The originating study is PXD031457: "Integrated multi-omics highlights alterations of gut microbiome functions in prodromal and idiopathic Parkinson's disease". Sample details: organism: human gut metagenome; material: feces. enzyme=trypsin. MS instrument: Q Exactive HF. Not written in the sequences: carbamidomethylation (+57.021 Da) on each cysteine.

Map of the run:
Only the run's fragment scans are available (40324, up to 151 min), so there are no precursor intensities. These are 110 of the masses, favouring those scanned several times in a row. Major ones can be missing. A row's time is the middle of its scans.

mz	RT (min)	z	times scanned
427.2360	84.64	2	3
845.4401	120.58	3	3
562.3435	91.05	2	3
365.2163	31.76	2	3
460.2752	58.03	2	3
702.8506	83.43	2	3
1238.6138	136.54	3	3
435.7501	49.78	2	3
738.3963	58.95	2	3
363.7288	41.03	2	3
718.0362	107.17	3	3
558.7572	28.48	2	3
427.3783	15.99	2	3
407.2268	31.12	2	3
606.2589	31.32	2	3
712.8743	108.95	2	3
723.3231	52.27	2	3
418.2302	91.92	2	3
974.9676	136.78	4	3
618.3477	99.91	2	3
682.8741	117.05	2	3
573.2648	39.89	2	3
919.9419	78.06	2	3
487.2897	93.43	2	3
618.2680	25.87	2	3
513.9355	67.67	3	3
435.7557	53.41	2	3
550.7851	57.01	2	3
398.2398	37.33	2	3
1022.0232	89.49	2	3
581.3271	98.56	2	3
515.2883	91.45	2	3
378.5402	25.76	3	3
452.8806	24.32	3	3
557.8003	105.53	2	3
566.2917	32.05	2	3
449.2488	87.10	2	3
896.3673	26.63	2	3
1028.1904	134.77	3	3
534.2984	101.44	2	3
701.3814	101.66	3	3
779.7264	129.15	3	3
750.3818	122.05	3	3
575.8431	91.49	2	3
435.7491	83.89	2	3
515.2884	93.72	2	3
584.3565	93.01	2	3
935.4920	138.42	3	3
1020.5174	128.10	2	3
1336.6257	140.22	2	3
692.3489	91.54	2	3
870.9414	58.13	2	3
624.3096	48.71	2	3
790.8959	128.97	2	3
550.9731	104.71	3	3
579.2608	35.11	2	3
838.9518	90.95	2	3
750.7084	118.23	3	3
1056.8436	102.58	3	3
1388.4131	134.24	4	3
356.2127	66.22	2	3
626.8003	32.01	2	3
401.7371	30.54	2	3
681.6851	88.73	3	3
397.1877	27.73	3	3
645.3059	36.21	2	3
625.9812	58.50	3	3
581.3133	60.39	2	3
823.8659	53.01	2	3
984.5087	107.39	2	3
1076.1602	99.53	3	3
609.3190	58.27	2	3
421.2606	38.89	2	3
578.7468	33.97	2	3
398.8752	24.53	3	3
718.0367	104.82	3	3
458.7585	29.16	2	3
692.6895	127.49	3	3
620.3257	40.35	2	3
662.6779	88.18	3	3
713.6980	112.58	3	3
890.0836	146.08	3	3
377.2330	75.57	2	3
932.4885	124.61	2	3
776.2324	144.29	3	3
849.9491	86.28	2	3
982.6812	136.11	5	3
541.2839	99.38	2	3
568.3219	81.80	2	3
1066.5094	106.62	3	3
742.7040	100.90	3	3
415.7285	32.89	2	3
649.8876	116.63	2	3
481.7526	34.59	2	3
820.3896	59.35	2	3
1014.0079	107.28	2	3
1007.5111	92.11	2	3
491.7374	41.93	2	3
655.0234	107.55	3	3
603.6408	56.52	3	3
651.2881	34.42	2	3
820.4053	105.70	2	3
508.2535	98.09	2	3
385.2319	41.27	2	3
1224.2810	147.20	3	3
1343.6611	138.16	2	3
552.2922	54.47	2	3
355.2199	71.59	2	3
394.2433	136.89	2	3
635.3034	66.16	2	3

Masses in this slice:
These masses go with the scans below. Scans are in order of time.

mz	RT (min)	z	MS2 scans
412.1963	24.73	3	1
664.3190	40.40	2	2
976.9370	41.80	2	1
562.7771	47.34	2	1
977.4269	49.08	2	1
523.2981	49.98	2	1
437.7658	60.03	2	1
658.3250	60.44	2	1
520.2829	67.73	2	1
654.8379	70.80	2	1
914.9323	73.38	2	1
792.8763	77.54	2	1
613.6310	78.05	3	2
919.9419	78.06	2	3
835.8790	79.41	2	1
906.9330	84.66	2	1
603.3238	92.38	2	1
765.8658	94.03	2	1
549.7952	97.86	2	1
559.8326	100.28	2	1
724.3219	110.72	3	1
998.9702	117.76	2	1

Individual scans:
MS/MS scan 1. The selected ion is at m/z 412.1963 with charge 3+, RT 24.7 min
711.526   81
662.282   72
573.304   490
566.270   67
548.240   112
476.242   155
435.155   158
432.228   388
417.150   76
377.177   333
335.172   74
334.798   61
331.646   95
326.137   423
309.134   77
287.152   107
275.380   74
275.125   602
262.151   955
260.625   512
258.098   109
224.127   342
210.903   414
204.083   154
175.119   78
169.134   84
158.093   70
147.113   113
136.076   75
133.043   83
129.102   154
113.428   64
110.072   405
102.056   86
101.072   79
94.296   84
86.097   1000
Call: HHCINPVDSR 99%
Peak identities:
711.526   81 (unknown)
662.282   72 (b5)
573.304   490 (y5)
566.270   67 (unknown)
548.240   112 (b4)
476.242   155 (y4)
435.155   158 (b3)
432.228   388 (unknown)
417.150   76 (b3-H2O)
377.177   333 (y3)
335.172   74 (y6-H2O++)
334.798   61 (unknown)
331.646   95 (b5++)
326.137   423 (unknown)
309.134   77 (unknown)
287.152   107 (y5++)
275.380   74 (unknown)
275.125   602 (b2)
262.151   955 (y2)
260.625   512 (unknown)
258.098   109 (unknown)
224.127   342 (unknown)
210.903   414 (unknown)
204.083   154 (unknown)
175.119   78 (y1)
169.134   84 (unknown)
158.093   70 (y1-NH3)
147.113   113 (unknown)
136.076   75 (unknown)
133.043   83 (imm C(cam))
129.102   154 (unknown)
113.428   64 (unknown)
110.072   405 (imm H)
102.056   86 (unknown)
101.072   79 (unknown)
94.296   84 (unknown)
86.097   1000 (imm L/I)

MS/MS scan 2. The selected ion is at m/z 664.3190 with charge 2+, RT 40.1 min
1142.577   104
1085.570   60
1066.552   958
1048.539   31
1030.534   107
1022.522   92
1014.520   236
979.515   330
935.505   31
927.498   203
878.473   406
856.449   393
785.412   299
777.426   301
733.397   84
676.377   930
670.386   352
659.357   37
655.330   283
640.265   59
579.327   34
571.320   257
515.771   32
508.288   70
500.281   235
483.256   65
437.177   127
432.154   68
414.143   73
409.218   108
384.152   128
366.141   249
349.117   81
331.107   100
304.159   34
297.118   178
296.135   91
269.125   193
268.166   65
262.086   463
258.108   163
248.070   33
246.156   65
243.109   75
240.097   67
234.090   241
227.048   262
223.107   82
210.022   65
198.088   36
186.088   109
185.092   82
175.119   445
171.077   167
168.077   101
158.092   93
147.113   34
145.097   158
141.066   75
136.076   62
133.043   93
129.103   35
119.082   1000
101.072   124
Call: TCSTTTPAVYAR 99%
Peak identities:
1142.577   104 (unknown)
1085.570   60 (unknown)
1066.552   958 (y10)
1048.539   31 (y10-H2O)
1030.534   107 (unknown)
1022.522   92 (unknown)
1014.520   236 (unknown)
979.515   330 (y9)
935.505   31 (unknown)
927.498   203 (unknown)
878.473   406 (y8)
856.449   393 (unknown)
785.412   299 (unknown)
777.426   301 (y7)
733.397   84 (unknown)
676.377   930 (y6)
670.386   352 (unknown)
659.357   37 (y6-NH3)
655.330   283 (unknown)
640.265   59 (unknown)
579.327   34 (y5)
571.320   257 (unknown)
515.771   32 (unknown)
508.288   70 (y4)
500.281   235 (unknown)
483.256   65 (unknown)
437.177   127 (unknown)
432.154   68 (b4-H2O)
414.143   73 (unknown)
409.218   108 (y3)
384.152   128 (unknown)
366.141   249 (unknown)
349.117   81 (b3)
331.107   100 (b3-H2O)
304.159   34 (unknown)
297.118   178 (unknown)
296.135   91 (unknown)
269.125   193 (unknown)
268.166   65 (int. PAV)
262.086   463 (b2)
258.108   163 (unknown)
248.070   33 (int. CS)
246.156   65 (y2)
243.109   75 (unknown)
240.097   67 (unknown)
234.090   241 (a2)
227.048   262 (unknown)
223.107   82 (unknown)
210.022   65 (unknown)
198.088   36 (unknown)
186.088   109 (unknown)
185.092   82 (unknown)
175.119   445 (y1)
171.077   167 (unknown)
168.077   101 (unknown)
158.092   93 (y1-NH3)
147.113   34 (unknown)
145.097   158 (unknown)
141.066   75 (unknown)
136.076   62 (imm Y)
133.043   93 (imm C(cam))
129.103   35 (unknown)
119.082   1000 (unknown)
101.072   124 (unknown)

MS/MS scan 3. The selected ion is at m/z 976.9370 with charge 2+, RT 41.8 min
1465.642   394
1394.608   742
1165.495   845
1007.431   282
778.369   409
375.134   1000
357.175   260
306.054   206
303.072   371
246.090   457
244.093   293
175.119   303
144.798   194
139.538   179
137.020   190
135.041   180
Call: MNELATQSANDTNTTADR 90%
Peak identities:
1465.642   394 (y14)
1394.608   742 (y13)
1165.495   845 (y11)
1007.431   282 (y9)
778.369   409 (y7)
375.134   1000 (b3)
357.175   260 (int. NEL)
306.054   206 (unknown)
303.072   371 (unknown)
246.090   457 (b2)
244.093   293 (int. NE)
175.119   303 (y1)
144.798   194 (unknown)
139.538   179 (unknown)
137.020   190 (unknown)
135.041   180 (unknown)

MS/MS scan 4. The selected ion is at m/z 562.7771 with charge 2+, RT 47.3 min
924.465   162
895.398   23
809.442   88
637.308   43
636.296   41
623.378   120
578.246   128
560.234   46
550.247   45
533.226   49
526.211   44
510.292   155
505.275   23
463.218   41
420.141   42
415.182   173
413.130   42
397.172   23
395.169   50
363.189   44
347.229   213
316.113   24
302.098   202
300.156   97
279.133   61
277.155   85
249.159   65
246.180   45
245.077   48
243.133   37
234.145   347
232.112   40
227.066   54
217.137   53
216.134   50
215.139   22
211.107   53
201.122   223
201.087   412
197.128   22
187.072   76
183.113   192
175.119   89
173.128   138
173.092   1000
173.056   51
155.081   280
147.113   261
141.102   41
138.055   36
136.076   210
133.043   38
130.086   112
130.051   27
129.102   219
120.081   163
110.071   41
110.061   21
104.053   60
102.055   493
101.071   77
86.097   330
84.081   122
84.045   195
Call: AEDGELYISK 99%
Peak identities:
924.465   162 (y8)
895.398   23 (unknown)
809.442   88 (y7)
637.308   43 (unknown)
636.296   41 (unknown)
623.378   120 (y5)
578.246   128 (unknown)
560.234   46 (unknown)
550.247   45 (unknown)
533.226   49 (unknown)
526.211   44 (unknown)
510.292   155 (y4)
505.275   23 (unknown)
463.218   41 (int. GELY)
420.141   42 (unknown)
415.182   173 (int. DGEL)
413.130   42 (unknown)
397.172   23 (unknown)
395.169   50 (unknown)
363.189   44 (unknown)
347.229   213 (y3)
316.113   24 (b3)
302.098   202 (int. EDG)
300.156   97 (int. GEL)
279.133   61 (unknown)
277.155   85 (int. LY)
249.159   65 (int. LY-CO)
246.180   45 (unknown)
245.077   48 (int. ED)
243.133   37 (int. EL)
234.145   347 (y2)
232.112   40 (unknown)
227.066   54 (int. ED-H2O)
217.137   53 (unknown)
216.134   50 (y2-H2O)
215.139   22 (int. EL-CO)
211.107   53 (unknown)
201.122   223 (int. IS)
201.087   412 (b2)
197.128   22 (unknown)
187.072   76 (int. GE)
183.113   192 (int. IS-H2O)
175.119   89 (unknown)
173.128   138 (int. IS-CO)
173.092   1000 (a2)
173.056   51 (int. DG)
155.081   280 (unknown)
147.113   261 (y1)
141.102   41 (unknown)
138.055   36 (unknown)
136.076   210 (imm Y)
133.043   38 (unknown)
130.086   112 (y1-NH3)
130.051   27 (unknown)
129.102   219 (y1-H2O)
120.081   163 (unknown)
110.071   41 (unknown)
110.061   21 (unknown)
104.053   60 (unknown)
102.055   493 (imm E)
101.071   77 (unknown)
86.097   330 (imm L/I)
84.081   122 (imm K-NH3)
84.045   195 (imm E-H2O)

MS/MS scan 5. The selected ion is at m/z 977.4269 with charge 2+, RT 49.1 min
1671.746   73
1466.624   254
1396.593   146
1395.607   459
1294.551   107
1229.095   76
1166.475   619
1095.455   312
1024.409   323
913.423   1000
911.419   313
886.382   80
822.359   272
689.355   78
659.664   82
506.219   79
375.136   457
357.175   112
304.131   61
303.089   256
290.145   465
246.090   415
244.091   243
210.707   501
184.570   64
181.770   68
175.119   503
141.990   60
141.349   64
Call: MNELATQSAN[Deamidated]DTNTTADR 40%; MNELATQSANDTN[Deamidated]TTADR 35%
The peaks do not settle the modification site.
Peak identities (best match):
1671.746   73 (unknown)
1466.624   254 (y14)
1396.593   146 (y13 M+1)
1395.607   459 (y13)
1294.551   107 (y12)
1229.095   76 (unknown)
1166.475   619 (y11)
1095.455   312 (unknown)
1024.409   323 (unknown)
913.423   1000 (unknown)
911.419   313 (unknown)
886.382   80 (unknown)
822.359   272 (unknown)
689.355   78 (unknown)
659.664   82 (unknown)
506.219   79 (unknown)
375.136   457 (b3)
357.175   112 (int. NEL)
304.131   61 (unknown)
303.089   256 (unknown)
290.145   465 (y2)
246.090   415 (b2)
244.091   243 (int. NE)
210.707   501 (unknown)
184.570   64 (unknown)
181.770   68 (unknown)
175.119   503 (y1)
141.990   60 (unknown)
141.349   64 (unknown)

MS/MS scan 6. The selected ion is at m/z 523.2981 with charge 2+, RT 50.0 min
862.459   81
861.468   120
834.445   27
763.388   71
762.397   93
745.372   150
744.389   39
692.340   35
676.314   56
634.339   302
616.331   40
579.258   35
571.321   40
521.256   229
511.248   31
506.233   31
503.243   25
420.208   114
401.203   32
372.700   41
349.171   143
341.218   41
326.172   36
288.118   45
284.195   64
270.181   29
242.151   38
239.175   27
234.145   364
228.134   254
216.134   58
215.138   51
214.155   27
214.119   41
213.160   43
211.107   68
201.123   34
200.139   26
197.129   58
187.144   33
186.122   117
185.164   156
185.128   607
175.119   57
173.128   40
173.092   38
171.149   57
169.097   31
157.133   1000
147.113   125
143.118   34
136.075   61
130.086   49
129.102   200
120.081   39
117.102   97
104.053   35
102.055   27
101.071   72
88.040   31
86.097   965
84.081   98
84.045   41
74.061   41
Call: AIVQLTADSK 99%
Peak identities:
862.459   81 (y8 M+1)
861.468   120 (y8)
834.445   27 (unknown)
763.388   71 (y7 M+1)
762.397   93 (y7)
745.372   150 (y7-NH3)
744.389   39 (y7-H2O)
692.340   35 (unknown)
676.314   56 (unknown)
634.339   302 (y6)
616.331   40 (y6-H2O)
579.258   35 (unknown)
571.321   40 (unknown)
521.256   229 (y5)
511.248   31 (unknown)
506.233   31 (unknown)
503.243   25 (y5-H2O)
420.208   114 (y4)
401.203   32 (int. LTAD)
372.700   41 (y7-H2O++)
349.171   143 (y3)
341.218   41 (int. IVQ)
326.172   36 (unknown)
288.118   45 (int. TAD)
284.195   64 (b3)
270.181   29 (unknown)
242.151   38 (int. QL)
239.175   27 (unknown)
234.145   364 (y2)
228.134   254 (int. VQ)
216.134   58 (y2-H2O)
215.138   51 (int. LT)
214.155   27 (int. QL-CO)
214.119   41 (unknown)
213.160   43 (int. IV)
211.107   68 (unknown)
201.123   34 (unknown)
200.139   26 (int. VQ-CO)
197.129   58 (int. LT-H2O)
187.144   33 (int. LT-CO)
186.122   117 (unknown)
185.164   156 (int. IV-CO)
185.128   607 (b2)
175.119   57 (unknown)
173.128   40 (unknown)
173.092   38 (int. TA)
171.149   57 (unknown)
169.097   31 (unknown)
157.133   1000 (a2)
147.113   125 (y1)
143.118   34 (unknown)
136.075   61 (unknown)
130.086   49 (y1-NH3)
129.102   200 (y1-H2O)
120.081   39 (unknown)
117.102   97 (unknown)
104.053   35 (unknown)
102.055   27 (unknown)
101.071   72 (imm Q)
88.040   31 (imm D)
86.097   965 (imm L/I)
84.081   98 (imm K-NH3)
84.045   41 (imm Q-NH3)
74.061   41 (imm T)

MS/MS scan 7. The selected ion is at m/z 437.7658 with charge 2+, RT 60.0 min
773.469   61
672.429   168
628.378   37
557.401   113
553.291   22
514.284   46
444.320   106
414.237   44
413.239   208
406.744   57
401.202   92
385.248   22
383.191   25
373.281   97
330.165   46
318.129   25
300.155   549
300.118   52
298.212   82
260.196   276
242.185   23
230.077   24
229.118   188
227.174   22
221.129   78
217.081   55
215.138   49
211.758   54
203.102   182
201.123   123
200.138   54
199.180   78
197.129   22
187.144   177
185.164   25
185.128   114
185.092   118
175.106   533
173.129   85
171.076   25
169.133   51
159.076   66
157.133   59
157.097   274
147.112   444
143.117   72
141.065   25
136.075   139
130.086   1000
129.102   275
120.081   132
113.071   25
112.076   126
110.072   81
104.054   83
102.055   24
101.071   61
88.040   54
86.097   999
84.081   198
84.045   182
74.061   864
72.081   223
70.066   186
Call: TTDLALIK 98%
Peak identities:
773.469   61 (y7)
672.429   168 (y6)
628.378   37 (unknown)
557.401   113 (y5)
553.291   22 (unknown)
514.284   46 (unknown)
444.320   106 (y4)
414.237   44 (int. DLAL M+1)
413.239   208 (int. DLAL)
406.744   57 (unknown)
401.202   92 (int. TDLA)
385.248   22 (unknown)
383.191   25 (unknown)
373.281   97 (y3)
330.165   46 (int. TDL)
318.129   25 (b3)
300.155   549 (int. DLA)
300.118   52 (b3-H2O)
298.212   82 (int. LAL)
260.196   276 (y2)
242.185   23 (y2-H2O)
230.077   24 (unknown)
229.118   188 (int. DL)
227.174   22 (int. LI)
221.129   78 (unknown)
217.081   55 (int. TD)
215.138   49 (unknown)
211.758   54 (unknown)
203.102   182 (b2)
201.123   123 (int. DL-CO)
200.138   54 (unknown)
199.180   78 (int. LI-CO)
197.129   22 (unknown)
187.144   177 (unknown)
185.164   25 (unknown)
185.128   114 (int. LA)
185.092   118 (b2-H2O)
175.106   533 (a2)
173.129   85 (unknown)
171.076   25 (unknown)
169.133   51 (unknown)
159.076   66 (unknown)
157.133   59 (int. LA-CO)
157.097   274 (unknown)
147.112   444 (y1)
143.117   72 (unknown)
141.065   25 (unknown)
136.075   139 (unknown)
130.086   1000 (y1-NH3)
129.102   275 (y1-H2O)
120.081   132 (unknown)
113.071   25 (unknown)
112.076   126 (unknown)
110.072   81 (unknown)
104.054   83 (unknown)
102.055   24 (unknown)
101.071   61 (unknown)
88.040   54 (imm D)
86.097   999 (imm L/I)
84.081   198 (imm K-NH3)
84.045   182 (unknown)
74.061   864 (a1)
72.081   223 (unknown)
70.066   186 (unknown)

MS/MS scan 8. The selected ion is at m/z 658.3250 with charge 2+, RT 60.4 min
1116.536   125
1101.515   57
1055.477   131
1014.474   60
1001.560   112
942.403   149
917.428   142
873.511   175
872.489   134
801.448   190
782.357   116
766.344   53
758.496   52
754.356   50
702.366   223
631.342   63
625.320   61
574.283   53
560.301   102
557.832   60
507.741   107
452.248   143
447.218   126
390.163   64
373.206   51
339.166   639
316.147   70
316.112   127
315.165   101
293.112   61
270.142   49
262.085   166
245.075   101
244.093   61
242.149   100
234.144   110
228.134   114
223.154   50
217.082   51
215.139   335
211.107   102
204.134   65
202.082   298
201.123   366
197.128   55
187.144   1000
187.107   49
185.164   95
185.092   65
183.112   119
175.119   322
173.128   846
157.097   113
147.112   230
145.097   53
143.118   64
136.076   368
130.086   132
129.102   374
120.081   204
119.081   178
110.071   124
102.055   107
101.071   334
Call: TISPYEYEVSK 99%
Peak identities:
1116.536   125 (unknown)
1101.515   57 (y9)
1055.477   131 (unknown)
1014.474   60 (y8)
1001.560   112 (unknown)
942.403   149 (unknown)
917.428   142 (y7)
873.511   175 (unknown)
872.489   134 (unknown)
801.448   190 (unknown)
782.357   116 (unknown)
766.344   53 (unknown)
758.496   52 (unknown)
754.356   50 (y6)
702.366   223 (unknown)
631.342   63 (unknown)
625.320   61 (y5)
574.283   53 (unknown)
560.301   102 (unknown)
557.832   60 (unknown)
507.741   107 (y8++)
452.248   143 (unknown)
447.218   126 (unknown)
390.163   64 (int. PYE)
373.206   51 (unknown)
339.166   639 (unknown)
316.147   70 (int. EVS)
316.112   127 (unknown)
315.165   101 (unknown)
293.112   61 (unknown)
270.142   49 (unknown)
262.085   166 (unknown)
245.075   101 (unknown)
244.093   61 (unknown)
242.149   100 (unknown)
234.144   110 (y2)
228.134   114 (unknown)
223.154   50 (unknown)
217.082   51 (unknown)
215.139   335 (b2)
211.107   102 (unknown)
204.134   65 (unknown)
202.082   298 (unknown)
201.123   366 (unknown)
197.128   55 (b2-H2O)
187.144   1000 (a2)
187.107   49 (unknown)
185.164   95 (unknown)
185.092   65 (unknown)
183.112   119 (unknown)
175.119   322 (unknown)
173.128   846 (unknown)
157.097   113 (unknown)
147.112   230 (y1)
145.097   53 (unknown)
143.118   64 (unknown)
136.076   368 (imm Y)
130.086   132 (y1-NH3)
129.102   374 (y1-H2O)
120.081   204 (unknown)
119.081   178 (unknown)
110.071   124 (unknown)
102.055   107 (imm E)
101.071   334 (unknown)

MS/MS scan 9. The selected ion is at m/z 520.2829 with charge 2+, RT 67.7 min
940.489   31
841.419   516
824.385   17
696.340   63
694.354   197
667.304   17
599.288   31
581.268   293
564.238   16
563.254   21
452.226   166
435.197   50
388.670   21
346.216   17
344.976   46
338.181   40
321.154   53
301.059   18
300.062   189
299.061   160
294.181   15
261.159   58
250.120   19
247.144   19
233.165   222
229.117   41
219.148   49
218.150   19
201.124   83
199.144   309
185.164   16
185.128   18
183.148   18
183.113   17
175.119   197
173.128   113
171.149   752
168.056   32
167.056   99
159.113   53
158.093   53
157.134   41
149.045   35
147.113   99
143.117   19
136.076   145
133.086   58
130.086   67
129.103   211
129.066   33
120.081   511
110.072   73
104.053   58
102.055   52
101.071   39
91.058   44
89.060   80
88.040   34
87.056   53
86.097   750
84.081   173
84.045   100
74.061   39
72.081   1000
Call: VVFIENYR 90%; VVFLENYR 5%
These differ only by I and L, which have the same mass.
Peak identities (best match):
940.489   31 (y7)
841.419   516 (y6)
824.385   17 (unknown)
696.340   63 (unknown)
694.354   197 (y5)
667.304   17 (unknown)
599.288   31 (unknown)
581.268   293 (y4)
564.238   16 (y4-NH3)
563.254   21 (y4-H2O)
452.226   166 (y3)
435.197   50 (y3-NH3)
388.670   21 (unknown)
346.216   17 (b3)
344.976   46 (unknown)
338.181   40 (y2)
321.154   53 (y2-NH3)
301.059   18 (unknown)
300.062   189 (unknown)
299.061   160 (unknown)
294.181   15 (unknown)
261.159   58 (int. FI)
250.120   19 (unknown)
247.144   19 (int. VF)
233.165   222 (int. FI-CO)
229.117   41 (unknown)
219.148   49 (int. VF-CO)
218.150   19 (unknown)
201.124   83 (unknown)
199.144   309 (b2)
185.164   16 (unknown)
185.128   18 (unknown)
183.148   18 (unknown)
183.113   17 (unknown)
175.119   197 (y1)
173.128   113 (unknown)
171.149   752 (a2)
168.056   32 (unknown)
167.056   99 (unknown)
159.113   53 (unknown)
158.093   53 (y1-NH3)
157.134   41 (unknown)
149.045   35 (unknown)
147.113   99 (unknown)
143.117   19 (unknown)
136.076   145 (imm Y)
133.086   58 (unknown)
130.086   67 (unknown)
129.103   211 (unknown)
129.066   33 (unknown)
120.081   511 (imm F)
110.072   73 (unknown)
104.053   58 (unknown)
102.055   52 (imm E)
101.071   39 (unknown)
91.058   44 (unknown)
89.060   80 (unknown)
88.040   34 (unknown)
87.056   53 (imm N)
86.097   750 (imm L/I)
84.081   173 (unknown)
84.045   100 (imm E-H2O)
74.061   39 (unknown)
72.081   1000 (imm V)

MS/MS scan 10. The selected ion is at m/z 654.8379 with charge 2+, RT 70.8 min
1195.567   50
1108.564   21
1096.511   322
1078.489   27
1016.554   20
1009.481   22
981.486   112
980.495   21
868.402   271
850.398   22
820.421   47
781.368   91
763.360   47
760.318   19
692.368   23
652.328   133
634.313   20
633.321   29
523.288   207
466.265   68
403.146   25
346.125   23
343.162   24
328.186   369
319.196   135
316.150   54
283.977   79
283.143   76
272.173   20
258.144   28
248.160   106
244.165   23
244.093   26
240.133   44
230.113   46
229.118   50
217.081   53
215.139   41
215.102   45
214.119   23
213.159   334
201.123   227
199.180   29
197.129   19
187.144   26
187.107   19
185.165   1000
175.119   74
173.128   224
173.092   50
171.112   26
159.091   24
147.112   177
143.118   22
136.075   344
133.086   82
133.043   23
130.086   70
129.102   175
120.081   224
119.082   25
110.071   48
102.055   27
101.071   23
Call: IVDLSEEGFATK 99%
Peak identities:
1195.567   50 (unknown)
1108.564   21 (unknown)
1096.511   322 (y10)
1078.489   27 (unknown)
1016.554   20 (unknown)
1009.481   22 (unknown)
981.486   112 (y9)
980.495   21 (unknown)
868.402   271 (y8)
850.398   22 (y8-H2O)
820.421   47 (unknown)
781.368   91 (y7)
763.360   47 (y7-H2O)
760.318   19 (unknown)
692.368   23 (unknown)
652.328   133 (y6)
634.313   20 (y6-H2O)
633.321   29 (unknown)
523.288   207 (y5)
466.265   68 (y4)
403.146   25 (int. SEEG)
346.125   23 (int. SEE)
343.162   24 (unknown)
328.186   369 (b3)
319.196   135 (y3)
316.150   54 (int. DLS)
283.977   79 (unknown)
283.143   76 (unknown)
272.173   20 (unknown)
258.144   28 (unknown)
248.160   106 (y2)
244.165   23 (unknown)
244.093   26 (unknown)
240.133   44 (unknown)
230.113   46 (unknown)
229.118   50 (int. DL)
217.081   53 (int. SE)
215.139   41 (unknown)
215.102   45 (int. VD)
214.119   23 (unknown)
213.159   334 (b2)
201.123   227 (int. LS)
199.180   29 (unknown)
197.129   19 (unknown)
187.144   26 (unknown)
187.107   19 (int. VD-CO)
185.165   1000 (a2)
175.119   74 (unknown)
173.128   224 (int. LS-CO)
173.092   50 (int. AT)
171.112   26 (unknown)
159.091   24 (unknown)
147.112   177 (y1)
143.118   22 (unknown)
136.075   344 (unknown)
133.086   82 (unknown)
133.043   23 (unknown)
130.086   70 (y1-NH3)
129.102   175 (y1-H2O)
120.081   224 (imm F)
119.082   25 (unknown)
110.071   48 (unknown)
102.055   27 (imm E)
101.071   23 (unknown)

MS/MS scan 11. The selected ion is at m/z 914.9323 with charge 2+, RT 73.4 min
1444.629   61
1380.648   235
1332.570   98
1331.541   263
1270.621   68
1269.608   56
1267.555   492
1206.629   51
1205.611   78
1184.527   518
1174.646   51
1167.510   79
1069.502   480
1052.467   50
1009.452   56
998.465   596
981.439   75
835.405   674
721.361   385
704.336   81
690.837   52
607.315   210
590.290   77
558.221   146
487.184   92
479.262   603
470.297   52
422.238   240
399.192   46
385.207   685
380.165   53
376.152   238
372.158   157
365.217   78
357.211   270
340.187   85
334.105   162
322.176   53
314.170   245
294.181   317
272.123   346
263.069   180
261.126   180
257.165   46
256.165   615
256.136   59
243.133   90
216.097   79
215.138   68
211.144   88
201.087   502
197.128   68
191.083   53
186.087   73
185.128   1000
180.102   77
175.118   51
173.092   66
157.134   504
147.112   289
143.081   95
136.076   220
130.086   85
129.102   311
Call: LAAEIM[Oxidation]DAYNNQGGAFK 99%
Peak identities:
1444.629   61 (unknown)
1380.648   235 (y13-CH4SO)
1332.570   98 (b12-H2O)
1331.541   263 (unknown)
1270.621   68 (unknown)
1269.608   56 (unknown)
1267.555   492 (y12-CH4SO)
1206.629   51 (unknown)
1205.611   78 (unknown)
1184.527   518 (y11)
1174.646   51 (unknown)
1167.510   79 (y11-NH3)
1069.502   480 (y10)
1052.467   50 (y10-NH3)
1009.452   56 (unknown)
998.465   596 (y9)
981.439   75 (y9-NH3)
835.405   674 (y8)
721.361   385 (y7)
704.336   81 (y7-NH3)
690.837   52 (unknown)
607.315   210 (y6)
590.290   77 (y6-NH3)
558.221   146 (unknown)
487.184   92 (unknown)
479.262   603 (y5)
470.297   52 (unknown)
422.238   240 (y4)
399.192   46 (unknown)
385.207   685 (b4)
380.165   53 (unknown)
376.152   238 (int. IM[Oxidation]D)
372.158   157 (unknown)
365.217   78 (y3)
357.211   270 (a4)
340.187   85 (unknown)
334.105   162 (int. M[Oxidation]DA)
322.176   53 (unknown)
314.170   245 (int. AEI)
294.181   317 (y2)
272.123   346 (int. AAE)
263.069   180 (int. M[Oxidation]D)
261.126   180 (int. IM[Oxidation])
257.165   46 (b3 M+1)
256.165   615 (b3)
256.136   59 (unknown)
243.133   90 (int. EI)
216.097   79 (unknown)
215.138   68 (int. EI-CO)
211.144   88 (unknown)
201.087   502 (int. AE)
197.128   68 (unknown)
191.083   53 (unknown)
186.087   73 (int. QG)
185.128   1000 (b2)
180.102   77 (unknown)
175.118   51 (unknown)
173.092   66 (int. AE-CO)
157.134   504 (a2)
147.112   289 (y1)
143.081   95 (int. AA)
136.076   220 (imm Y)
130.086   85 (y1-NH3)
129.102   311 (y1-H2O)

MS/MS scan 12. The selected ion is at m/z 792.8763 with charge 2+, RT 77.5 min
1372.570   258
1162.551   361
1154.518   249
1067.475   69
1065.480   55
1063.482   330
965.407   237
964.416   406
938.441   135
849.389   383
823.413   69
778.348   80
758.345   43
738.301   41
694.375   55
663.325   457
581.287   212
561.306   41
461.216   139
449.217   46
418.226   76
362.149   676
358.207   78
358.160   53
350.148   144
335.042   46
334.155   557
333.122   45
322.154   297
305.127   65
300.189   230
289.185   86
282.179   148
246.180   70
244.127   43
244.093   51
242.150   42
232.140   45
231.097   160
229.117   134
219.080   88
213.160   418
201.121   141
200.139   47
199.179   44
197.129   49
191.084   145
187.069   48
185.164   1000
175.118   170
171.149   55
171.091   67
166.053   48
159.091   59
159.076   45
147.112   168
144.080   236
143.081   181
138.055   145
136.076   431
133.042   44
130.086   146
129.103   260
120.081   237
Call: LVSMSEDELYEAAK 99%
Peak identities:
1372.570   258 (y12)
1162.551   361 (unknown)
1154.518   249 (y10)
1067.475   69 (y9)
1065.480   55 (unknown)
1063.482   330 (unknown)
965.407   237 (unknown)
964.416   406 (unknown)
938.441   135 (y8)
849.389   383 (unknown)
823.413   69 (y7)
778.348   80 (unknown)
758.345   43 (unknown)
738.301   41 (unknown)
694.375   55 (y6)
663.325   457 (unknown)
581.287   212 (y5)
561.306   41 (unknown)
461.216   139 (y8-NH3++)
449.217   46 (unknown)
418.226   76 (y4)
362.149   676 (unknown)
358.207   78 (unknown)
358.160   53 (int. DEL)
350.148   144 (unknown)
335.042   46 (unknown)
334.155   557 (unknown)
333.122   45 (unknown)
322.154   297 (unknown)
305.127   65 (unknown)
300.189   230 (b3)
289.185   86 (y3)
282.179   148 (b3-H2O)
246.180   70 (unknown)
244.127   43 (unknown)
244.093   51 (unknown)
242.150   42 (unknown)
232.140   45 (unknown)
231.097   160 (unknown)
229.117   134 (unknown)
219.080   88 (unknown)
213.160   418 (b2)
201.121   141 (y2-NH3)
200.139   47 (y2-H2O)
199.179   44 (unknown)
197.129   49 (unknown)
191.084   145 (unknown)
187.069   48 (unknown)
185.164   1000 (a2)
175.118   170 (unknown)
171.149   55 (unknown)
171.091   67 (unknown)
166.053   48 (unknown)
159.091   59 (unknown)
159.076   45 (unknown)
147.112   168 (y1)
144.080   236 (unknown)
143.081   181 (unknown)
138.055   145 (unknown)
136.076   431 (imm Y)
133.042   44 (unknown)
130.086   146 (y1-NH3)
129.103   260 (y1-H2O)
120.081   237 (unknown)

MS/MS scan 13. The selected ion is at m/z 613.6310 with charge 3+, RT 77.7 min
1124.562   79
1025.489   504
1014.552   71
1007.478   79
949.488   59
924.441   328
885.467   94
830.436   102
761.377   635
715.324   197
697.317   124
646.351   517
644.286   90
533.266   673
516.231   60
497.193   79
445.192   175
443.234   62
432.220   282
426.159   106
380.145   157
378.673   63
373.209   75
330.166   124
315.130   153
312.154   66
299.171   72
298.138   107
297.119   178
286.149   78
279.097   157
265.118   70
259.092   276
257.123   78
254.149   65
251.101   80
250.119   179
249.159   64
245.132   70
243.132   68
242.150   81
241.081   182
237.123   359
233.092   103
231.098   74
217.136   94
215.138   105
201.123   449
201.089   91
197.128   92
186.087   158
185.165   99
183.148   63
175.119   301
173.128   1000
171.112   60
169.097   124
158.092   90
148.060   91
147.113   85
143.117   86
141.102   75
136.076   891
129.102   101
Call: SLEEGQAVTYDLTEGAR 99%
Peak identities:
1124.562   79 (y10)
1025.489   504 (y9)
1014.552   71 (unknown)
1007.478   79 (y9-H2O)
949.488   59 (unknown)
924.441   328 (y8)
885.467   94 (unknown)
830.436   102 (unknown)
761.377   635 (y7)
715.324   197 (b7)
697.317   124 (b7-H2O)
646.351   517 (y6)
644.286   90 (b6)
533.266   673 (y5)
516.231   60 (b5)
497.193   79 (unknown)
445.192   175 (unknown)
443.234   62 (unknown)
432.220   282 (y4)
426.159   106 (unknown)
380.145   157 (int. TYD)
378.673   63 (unknown)
373.209   75 (unknown)
330.166   124 (b3)
315.130   153 (int. EGQ)
312.154   66 (b3-H2O)
299.171   72 (int. QAV)
298.138   107 (unknown)
297.119   178 (int. EGQ-H2O)
286.149   78 (y3-NH3)
279.097   157 (int. YD)
265.118   70 (int. TY)
259.092   276 (int. EE)
257.123   78 (int. GQA)
254.149   65 (unknown)
251.101   80 (int. YD-CO)
250.119   179 (unknown)
249.159   64 (unknown)
245.132   70 (unknown)
243.132   68 (int. LE)
242.150   81 (unknown)
241.081   182 (int. EE-H2O)
237.123   359 (int. TY-CO)
233.092   103 (unknown)
231.098   74 (int. TE)
217.136   94 (unknown)
215.138   105 (int. LT)
201.123   449 (b2)
201.089   91 (unknown)
197.128   92 (int. LT-H2O)
186.087   158 (int. GQ)
185.165   99 (unknown)
183.148   63 (unknown)
175.119   301 (y1)
173.128   1000 (a2)
171.112   60 (int. AV)
169.097   124 (unknown)
158.092   90 (y1-NH3)
148.060   91 (unknown)
147.113   85 (unknown)
143.117   86 (int. AV-CO)
141.102   75 (unknown)
136.076   891 (imm Y)
129.102   101 (unknown)

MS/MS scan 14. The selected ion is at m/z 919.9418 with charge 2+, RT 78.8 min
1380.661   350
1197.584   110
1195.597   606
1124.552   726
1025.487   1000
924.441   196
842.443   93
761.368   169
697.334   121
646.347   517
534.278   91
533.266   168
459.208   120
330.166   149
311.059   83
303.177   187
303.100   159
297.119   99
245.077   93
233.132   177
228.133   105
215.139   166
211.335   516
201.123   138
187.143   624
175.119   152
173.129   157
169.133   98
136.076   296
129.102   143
Same neutral mass as scan 13, in a different charge state. Shared peaks include scan 13's b3, y1, y5, y6, y7, y8, y9 and y10.
Call: SLEEGQAVTYDLTEGAR 99%
Peak identities:
1380.661   350 (y13)
1197.584   110 (unknown)
1195.597   606 (y11)
1124.552   726 (y10)
1025.487   1000 (y9)
924.441   196 (y8)
842.443   93 (unknown)
761.368   169 (y7)
697.334   121 (unknown)
646.347   517 (y6)
534.278   91 (y5 M+1)
533.266   168 (y5)
459.208   120 (b4)
330.166   149 (b3)
311.059   83 (unknown)
303.177   187 (y3)
303.100   159 (unknown)
297.119   99 (unknown)
245.077   93 (unknown)
233.132   177 (unknown)
228.133   105 (unknown)
215.139   166 (int. LT)
211.335   516 (unknown)
201.123   138 (b2)
187.143   624 (int. LT-CO)
175.119   152 (y1)
173.129   157 (a2)
169.133   98 (unknown)
136.076   296 (imm Y)
129.102   143 (unknown)

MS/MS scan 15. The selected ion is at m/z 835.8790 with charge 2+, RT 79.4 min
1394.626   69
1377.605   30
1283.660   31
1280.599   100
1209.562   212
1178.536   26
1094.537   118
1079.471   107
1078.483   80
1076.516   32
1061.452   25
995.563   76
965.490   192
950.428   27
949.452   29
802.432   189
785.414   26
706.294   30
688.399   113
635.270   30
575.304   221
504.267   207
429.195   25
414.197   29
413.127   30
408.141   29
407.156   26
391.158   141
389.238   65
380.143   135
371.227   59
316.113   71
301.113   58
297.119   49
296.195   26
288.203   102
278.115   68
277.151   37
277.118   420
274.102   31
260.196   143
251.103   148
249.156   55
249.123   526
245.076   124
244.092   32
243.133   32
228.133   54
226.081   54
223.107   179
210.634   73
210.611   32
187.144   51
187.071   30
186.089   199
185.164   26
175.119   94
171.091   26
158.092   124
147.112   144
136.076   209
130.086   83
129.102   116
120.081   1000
Call: FENADEYNLADEIK 99%
Peak identities:
1394.626   69 (y12)
1377.605   30 (y12-NH3)
1283.660   31 (unknown)
1280.599   100 (y11)
1209.562   212 (y10)
1178.536   26 (unknown)
1094.537   118 (y9)
1079.471   107 (unknown)
1078.483   80 (unknown)
1076.516   32 (y9-H2O)
1061.452   25 (unknown)
995.563   76 (unknown)
965.490   192 (y8)
950.428   27 (unknown)
949.452   29 (unknown)
802.432   189 (y7)
785.414   26 (y7-NH3)
706.294   30 (unknown)
688.399   113 (unknown)
635.270   30 (unknown)
575.304   221 (y5)
504.267   207 (y4)
429.195   25 (int. LADE)
414.197   29 (int. NLAD)
413.127   30 (unknown)
408.141   29 (int. DEY)
407.156   26 (int. EYN)
391.158   141 (b3)
389.238   65 (y3)
380.143   135 (unknown)
371.227   59 (y3-H2O)
316.113   71 (int. ADE)
301.113   58 (int. NAD)
297.119   49 (unknown)
296.195   26 (unknown)
288.203   102 (unknown)
278.115   68 (int. YN)
277.151   37 (unknown)
277.118   420 (b2)
274.102   31 (unknown)
260.196   143 (y2)
251.103   148 (unknown)
249.156   55 (unknown)
249.123   526 (a2)
245.076   124 (int. DE)
244.092   32 (int. EN)
243.133   32 (int. EI)
228.133   54 (int. NL)
226.081   54 (int. EN-H2O)
223.107   179 (unknown)
210.634   73 (unknown)
210.611   32 (unknown)
187.144   51 (unknown)
187.071   30 (int. AD)
186.089   199 (int. NA)
185.164   26 (unknown)
175.119   94 (unknown)
171.091   26 (unknown)
158.092   124 (int. NA-CO)
147.112   144 (y1)
136.076   209 (imm Y)
130.086   83 (y1-NH3)
129.102   116 (y1-H2O)
120.081   1000 (imm F)

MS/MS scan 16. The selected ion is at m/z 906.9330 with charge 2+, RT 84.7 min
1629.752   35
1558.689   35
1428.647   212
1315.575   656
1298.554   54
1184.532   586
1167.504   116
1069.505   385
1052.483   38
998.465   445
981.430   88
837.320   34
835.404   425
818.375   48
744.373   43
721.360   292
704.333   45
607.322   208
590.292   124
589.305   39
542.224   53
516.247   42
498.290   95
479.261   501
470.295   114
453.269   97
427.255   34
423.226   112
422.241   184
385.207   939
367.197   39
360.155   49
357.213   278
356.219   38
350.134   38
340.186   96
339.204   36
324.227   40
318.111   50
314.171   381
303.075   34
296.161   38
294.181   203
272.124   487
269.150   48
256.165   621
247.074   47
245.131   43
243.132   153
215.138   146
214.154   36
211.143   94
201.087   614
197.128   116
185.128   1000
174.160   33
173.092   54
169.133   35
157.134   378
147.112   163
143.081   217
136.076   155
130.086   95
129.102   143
Relative to scan 11, this peptide measures about 16.00 Da lighter. Shared peaks include scan 11's y4, y5, y6, y7, y8, y9, y10 and y11.
Call: LAAEIMDAYNNQGGAFK 99%
Peak identities:
1629.752   35 (unknown)
1558.689   35 (unknown)
1428.647   212 (y13)
1315.575   656 (y12)
1298.554   54 (y12-NH3)
1184.532   586 (y11)
1167.504   116 (y11-NH3)
1069.505   385 (y10)
1052.483   38 (y10-NH3)
998.465   445 (y9)
981.430   88 (y9-NH3)
837.320   34 (unknown)
835.404   425 (y8)
818.375   48 (y8-NH3)
744.373   43 (unknown)
721.360   292 (y7)
704.333   45 (y7-NH3)
607.322   208 (y6)
590.292   124 (y6-NH3)
589.305   39 (unknown)
542.224   53 (unknown)
516.247   42 (unknown)
498.290   95 (b5)
479.261   501 (y5)
470.295   114 (a5)
453.269   97 (unknown)
427.255   34 (unknown)
423.226   112 (unknown)
422.241   184 (y4)
385.207   939 (b4)
367.197   39 (b4-H2O)
360.155   49 (int. IMD)
357.213   278 (a4)
356.219   38 (unknown)
350.134   38 (int. DAY)
340.186   96 (unknown)
339.204   36 (unknown)
324.227   40 (unknown)
318.111   50 (int. MDA)
314.171   381 (int. AEI)
303.075   34 (unknown)
296.161   38 (int. AEI-H2O)
294.181   203 (y2)
272.124   487 (int. AAE)
269.150   48 (unknown)
256.165   621 (b3)
247.074   47 (int. MD)
245.131   43 (int. IM)
243.132   153 (int. EI)
215.138   146 (int. EI-CO)
214.154   36 (unknown)
211.143   94 (unknown)
201.087   614 (int. AE)
197.128   116 (unknown)
185.128   1000 (b2)
174.160   33 (unknown)
173.092   54 (int. AE-CO)
169.133   35 (unknown)
157.134   378 (a2)
147.112   163 (y1)
143.081   217 (int. AA)
136.076   155 (imm Y)
130.086   95 (y1-NH3)
129.102   143 (y1-H2O)

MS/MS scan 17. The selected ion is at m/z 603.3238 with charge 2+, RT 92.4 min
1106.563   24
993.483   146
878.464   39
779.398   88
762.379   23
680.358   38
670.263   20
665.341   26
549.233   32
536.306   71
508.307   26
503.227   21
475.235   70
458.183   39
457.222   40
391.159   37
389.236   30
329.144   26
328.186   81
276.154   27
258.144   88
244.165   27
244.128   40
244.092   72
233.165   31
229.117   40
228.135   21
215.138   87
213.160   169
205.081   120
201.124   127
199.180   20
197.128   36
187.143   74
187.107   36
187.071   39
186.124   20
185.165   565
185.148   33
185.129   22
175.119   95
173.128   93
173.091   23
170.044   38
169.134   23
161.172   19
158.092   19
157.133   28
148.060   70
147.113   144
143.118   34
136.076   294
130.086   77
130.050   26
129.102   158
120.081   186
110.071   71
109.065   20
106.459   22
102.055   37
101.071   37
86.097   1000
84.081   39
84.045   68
Call: VLDVNEFLEK 99%
Peak identities:
1106.563   24 (y9)
993.483   146 (y8)
878.464   39 (y7)
779.398   88 (y6)
762.379   23 (y6-NH3)
680.358   38 (unknown)
670.263   20 (unknown)
665.341   26 (y5)
549.233   32 (unknown)
536.306   71 (y4)
508.307   26 (unknown)
503.227   21 (unknown)
475.235   70 (unknown)
458.183   39 (int. DVNE)
457.222   40 (unknown)
391.159   37 (int. NEF)
389.236   30 (y3)
329.144   26 (int. DVN)
328.186   81 (b3)
276.154   27 (y2)
258.144   88 (y2-H2O)
244.165   27 (unknown)
244.128   40 (unknown)
244.092   72 (int. NE)
233.165   31 (unknown)
229.117   40 (int. LD)
228.135   21 (unknown)
215.138   87 (unknown)
213.160   169 (b2)
205.081   120 (unknown)
201.124   127 (int. LD-CO)
199.180   20 (unknown)
197.128   36 (unknown)
187.143   74 (unknown)
187.107   36 (unknown)
187.071   39 (unknown)
186.124   20 (unknown)
185.165   565 (a2)
185.148   33 (unknown)
185.129   22 (unknown)
175.119   95 (unknown)
173.128   93 (unknown)
173.091   23 (unknown)
170.044   38 (unknown)
169.134   23 (unknown)
161.172   19 (unknown)
158.092   19 (unknown)
157.133   28 (unknown)
148.060   70 (unknown)
147.113   144 (y1)
143.118   34 (unknown)
136.076   294 (unknown)
130.086   77 (y1-NH3)
130.050   26 (unknown)
129.102   158 (y1-H2O)
120.081   186 (imm F)
110.071   71 (unknown)
109.065   20 (unknown)
106.459   22 (unknown)
102.055   37 (imm E)
101.071   37 (unknown)
86.097   1000 (imm L/I)
84.081   39 (imm K-NH3)
84.045   68 (imm E-H2O)

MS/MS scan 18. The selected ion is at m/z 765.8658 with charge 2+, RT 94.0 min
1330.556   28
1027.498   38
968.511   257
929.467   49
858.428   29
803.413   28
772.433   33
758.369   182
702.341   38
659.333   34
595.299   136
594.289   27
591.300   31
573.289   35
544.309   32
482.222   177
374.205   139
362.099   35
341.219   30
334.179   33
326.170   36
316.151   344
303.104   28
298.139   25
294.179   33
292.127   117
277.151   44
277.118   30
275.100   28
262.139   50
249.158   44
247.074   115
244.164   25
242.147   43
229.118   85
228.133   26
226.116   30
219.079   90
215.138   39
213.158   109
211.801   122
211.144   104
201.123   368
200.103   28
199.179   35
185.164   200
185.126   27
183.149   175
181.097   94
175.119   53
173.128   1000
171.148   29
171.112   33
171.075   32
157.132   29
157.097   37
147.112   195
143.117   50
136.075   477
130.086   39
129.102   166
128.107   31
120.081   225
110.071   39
Call: SLDMDPIYLGYDK at M+1 99%
Peak identities:
1330.556   28 (unknown)
1027.498   38 (unknown)
968.511   257 (y8)
929.467   49 (unknown)
858.428   29 (unknown)
803.413   28 (unknown)
772.433   33 (unknown)
758.369   182 (y6)
702.341   38 (unknown)
659.333   34 (unknown)
595.299   136 (unknown)
594.289   27 (unknown)
591.300   31 (unknown)
573.289   35 (unknown)
544.309   32 (int. PIYLG)
482.222   177 (y4)
374.205   139 (int. PIY)
362.099   35 (int. DMD)
341.219   30 (unknown)
334.179   33 (int. YLG)
326.170   36 (int. DPI)
316.151   344 (b3)
303.104   28 (unknown)
298.139   25 (b3-H2O)
294.179   33 (unknown)
292.127   117 (unknown)
277.151   44 (int. IY)
277.118   30 (unknown)
275.100   28 (unknown)
262.139   50 (y2)
249.158   44 (int. IY-CO)
247.074   115 (int. DM)
244.164   25 (unknown)
242.147   43 (unknown)
229.118   85 (int. LD)
228.133   26 (unknown)
226.116   30 (unknown)
219.079   90 (int. DM-CO)
215.138   39 (unknown)
213.158   109 (unknown)
211.801   122 (unknown)
211.144   104 (int. PI)
201.123   368 (b2)
200.103   28 (unknown)
199.179   35 (unknown)
185.164   200 (unknown)
185.126   27 (unknown)
183.149   175 (int. PI-CO)
181.097   94 (unknown)
175.119   53 (unknown)
173.128   1000 (a2)
171.148   29 (unknown)
171.112   33 (int. LG)
171.075   32 (unknown)
157.132   29 (unknown)
157.097   37 (unknown)
147.112   195 (y1)
143.117   50 (int. LG-CO)
136.075   477 (imm Y)
130.086   39 (y1-NH3)
129.102   166 (y1-H2O)
128.107   31 (unknown)
120.081   225 (unknown)
110.071   39 (unknown)

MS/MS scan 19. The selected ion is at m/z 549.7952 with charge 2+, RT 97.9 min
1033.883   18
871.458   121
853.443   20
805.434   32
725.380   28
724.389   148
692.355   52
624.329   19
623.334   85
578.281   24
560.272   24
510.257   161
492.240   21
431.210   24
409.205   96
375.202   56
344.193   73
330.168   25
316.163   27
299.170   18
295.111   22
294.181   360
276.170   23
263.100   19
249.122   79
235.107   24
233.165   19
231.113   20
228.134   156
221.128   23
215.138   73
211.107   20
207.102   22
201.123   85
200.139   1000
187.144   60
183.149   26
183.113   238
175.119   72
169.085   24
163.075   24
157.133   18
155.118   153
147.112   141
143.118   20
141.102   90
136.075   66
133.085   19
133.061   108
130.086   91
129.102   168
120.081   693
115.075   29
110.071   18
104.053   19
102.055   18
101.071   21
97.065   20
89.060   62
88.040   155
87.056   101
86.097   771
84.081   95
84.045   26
Call: NLFTITDFK 99%
Peak identities:
1033.883   18 (unknown)
871.458   121 (y7)
853.443   20 (y7-H2O)
805.434   32 (unknown)
725.380   28 (y6 M+1)
724.389   148 (y6)
692.355   52 (unknown)
624.329   19 (y5 M+1)
623.334   85 (y5)
578.281   24 (unknown)
560.272   24 (unknown)
510.257   161 (y4)
492.240   21 (y4-H2O)
431.210   24 (int. TITD)
409.205   96 (y3)
375.202   56 (b3)
344.193   73 (unknown)
330.168   25 (int. ITD)
316.163   27 (unknown)
299.170   18 (unknown)
295.111   22 (unknown)
294.181   360 (y2)
276.170   23 (y2-H2O)
263.100   19 (int. DF)
249.122   79 (int. FT)
235.107   24 (int. DF-CO)
233.165   19 (unknown)
231.113   20 (int. FT-H2O)
228.134   156 (b2)
221.128   23 (int. FT-CO)
215.138   73 (int. TI)
211.107   20 (b2-NH3)
207.102   22 (unknown)
201.123   85 (unknown)
200.139   1000 (a2)
187.144   60 (int. TI-CO)
183.149   26 (unknown)
183.113   238 (unknown)
175.119   72 (unknown)
169.085   24 (unknown)
163.075   24 (unknown)
157.133   18 (unknown)
155.118   153 (unknown)
147.112   141 (y1)
143.118   20 (unknown)
141.102   90 (unknown)
136.075   66 (unknown)
133.085   19 (unknown)
133.061   108 (unknown)
130.086   91 (y1-NH3)
129.102   168 (y1-H2O)
120.081   693 (imm F)
115.075   29 (unknown)
110.071   18 (unknown)
104.053   19 (unknown)
102.055   18 (unknown)
101.071   21 (unknown)
97.065   20 (unknown)
89.060   62 (unknown)
88.040   155 (imm D)
87.056   101 (a1)
86.097   771 (imm L/I)
84.081   95 (imm K-NH3)
84.045   26 (unknown)

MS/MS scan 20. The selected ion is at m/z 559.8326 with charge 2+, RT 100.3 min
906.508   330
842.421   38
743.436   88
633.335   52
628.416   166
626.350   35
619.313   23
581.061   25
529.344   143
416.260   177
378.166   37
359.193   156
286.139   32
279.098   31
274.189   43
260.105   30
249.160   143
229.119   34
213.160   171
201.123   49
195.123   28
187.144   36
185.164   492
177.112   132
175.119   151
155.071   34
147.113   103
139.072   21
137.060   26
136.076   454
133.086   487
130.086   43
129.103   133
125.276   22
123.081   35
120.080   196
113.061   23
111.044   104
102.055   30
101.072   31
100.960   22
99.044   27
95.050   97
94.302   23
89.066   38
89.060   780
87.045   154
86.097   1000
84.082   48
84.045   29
Call: LVYDVLGALR 99%
Peak identities:
906.508   330 (y8)
842.421   38 (unknown)
743.436   88 (y7)
633.335   52 (unknown)
628.416   166 (y6)
626.350   35 (unknown)
619.313   23 (unknown)
581.061   25 (unknown)
529.344   143 (y5)
416.260   177 (y4)
378.166   37 (int. VYD)
359.193   156 (unknown)
286.139   32 (unknown)
279.098   31 (int. YD)
274.189   43 (unknown)
260.105   30 (unknown)
249.160   143 (unknown)
229.119   34 (unknown)
213.160   171 (b2)
201.123   49 (unknown)
195.123   28 (unknown)
187.144   36 (unknown)
185.164   492 (a2)
177.112   132 (unknown)
175.119   151 (y1)
155.071   34 (unknown)
147.113   103 (unknown)
139.072   21 (unknown)
137.060   26 (unknown)
136.076   454 (imm Y)
133.086   487 (unknown)
130.086   43 (unknown)
129.103   133 (unknown)
125.276   22 (unknown)
123.081   35 (unknown)
120.080   196 (unknown)
113.061   23 (unknown)
111.044   104 (unknown)
102.055   30 (unknown)
101.072   31 (unknown)
100.960   22 (unknown)
99.044   27 (unknown)
95.050   97 (unknown)
94.302   23 (unknown)
89.066   38 (unknown)
89.060   780 (unknown)
87.045   154 (unknown)
86.097   1000 (imm L/I)
84.082   48 (unknown)
84.045   29 (unknown)

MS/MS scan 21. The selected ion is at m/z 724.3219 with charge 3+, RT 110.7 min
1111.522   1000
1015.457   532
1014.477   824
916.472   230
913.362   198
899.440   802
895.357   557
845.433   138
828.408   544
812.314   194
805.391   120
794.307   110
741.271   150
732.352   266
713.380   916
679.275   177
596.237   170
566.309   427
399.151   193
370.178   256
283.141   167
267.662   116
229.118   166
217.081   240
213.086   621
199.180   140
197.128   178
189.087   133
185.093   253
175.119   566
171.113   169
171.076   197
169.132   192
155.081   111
Call: TDGSAGHDATFPDADFFLMR 99%
Peak identities:
1111.522   1000 (y9)
1015.457   532 (unknown)
1014.477   824 (y8)
916.472   230 (unknown)
913.362   198 (b10)
899.440   802 (y7)
895.357   557 (b10-H2O)
845.433   138 (unknown)
828.408   544 (y6)
812.314   194 (b9)
805.391   120 (unknown)
794.307   110 (b9-H2O)
741.271   150 (b8)
732.352   266 (unknown)
713.380   916 (y5)
679.275   177 (unknown)
596.237   170 (unknown)
566.309   427 (y4)
399.151   193 (int. PDAD)
370.178   256 (unknown)
283.141   167 (unknown)
267.662   116 (unknown)
229.118   166 (unknown)
217.081   240 (b2)
213.086   621 (int. PD)
199.180   140 (unknown)
197.128   178 (unknown)
189.087   133 (a2)
185.093   253 (int. PD-CO)
175.119   566 (y1)
171.113   169 (unknown)
171.076   197 (unknown)
169.132   192 (unknown)
155.081   111 (unknown)

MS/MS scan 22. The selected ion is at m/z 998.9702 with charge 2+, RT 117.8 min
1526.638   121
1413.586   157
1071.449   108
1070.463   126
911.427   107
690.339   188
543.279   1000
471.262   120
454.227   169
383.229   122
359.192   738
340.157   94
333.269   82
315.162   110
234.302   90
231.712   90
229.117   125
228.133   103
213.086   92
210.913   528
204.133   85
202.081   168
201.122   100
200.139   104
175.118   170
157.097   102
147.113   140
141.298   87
Call: GVSNLLDDICGYFPSPDK 90%
Peak identities:
1526.638   121 (unknown)
1413.586   157 (y12)
1071.449   108 (y9 M+1)
1070.463   126 (y9)
911.427   107 (unknown)
690.339   188 (y6)
543.279   1000 (y5)
471.262   120 (b5)
454.227   169 (b5-NH3)
383.229   122 (unknown)
359.192   738 (y3)
340.157   94 (b4-H2O)
333.269   82 (unknown)
315.162   110 (int. SNL)
234.302   90 (unknown)
231.712   90 (unknown)
229.117   125 (int. LD)
228.133   103 (int. NL)
213.086   92 (int. PD)
210.913   528 (unknown)
204.133   85 (unknown)
202.081   168 (int. SN)
201.122   100 (int. LD-CO)
200.139   104 (int. NL-CO)
175.118   170 (unknown)
157.097   102 (b2)
147.113   140 (y1)
141.298   87 (unknown)

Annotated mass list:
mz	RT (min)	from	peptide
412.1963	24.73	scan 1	HHCINPVDSR
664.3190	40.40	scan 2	TCSTTTPAVYAR
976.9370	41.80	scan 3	MNELATQSANDTNTTADR
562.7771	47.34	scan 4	AEDGELYISK
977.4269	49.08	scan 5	MNELATQSAN[Deamidated]DTNTTADR (only a guess)
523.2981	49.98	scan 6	AIVQLTADSK
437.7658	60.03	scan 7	TTDLALIK
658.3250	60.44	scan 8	TISPYEYEVSK
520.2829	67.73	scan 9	VVFIENYR
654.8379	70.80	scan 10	IVDLSEEGFATK
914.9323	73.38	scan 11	LAAEIM[Oxidation]DAYNNQGGAFK
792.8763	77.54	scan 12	LVSMSEDELYEAAK
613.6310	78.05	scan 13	SLEEGQAVTYDLTEGAR
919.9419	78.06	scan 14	SLEEGQAVTYDLTEGAR
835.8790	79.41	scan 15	FENADEYNLADEIK
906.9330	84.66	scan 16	LAAEIMDAYNNQGGAFK
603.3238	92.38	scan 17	VLDVNEFLEK
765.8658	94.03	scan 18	SLDMDPIYLGYDK at M+1
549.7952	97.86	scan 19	NLFTITDFK
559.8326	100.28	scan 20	LVYDVLGALR
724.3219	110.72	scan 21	TDGSAGHDATFPDADFFLMR
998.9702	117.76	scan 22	GVSNLLDDICGYFPSPDK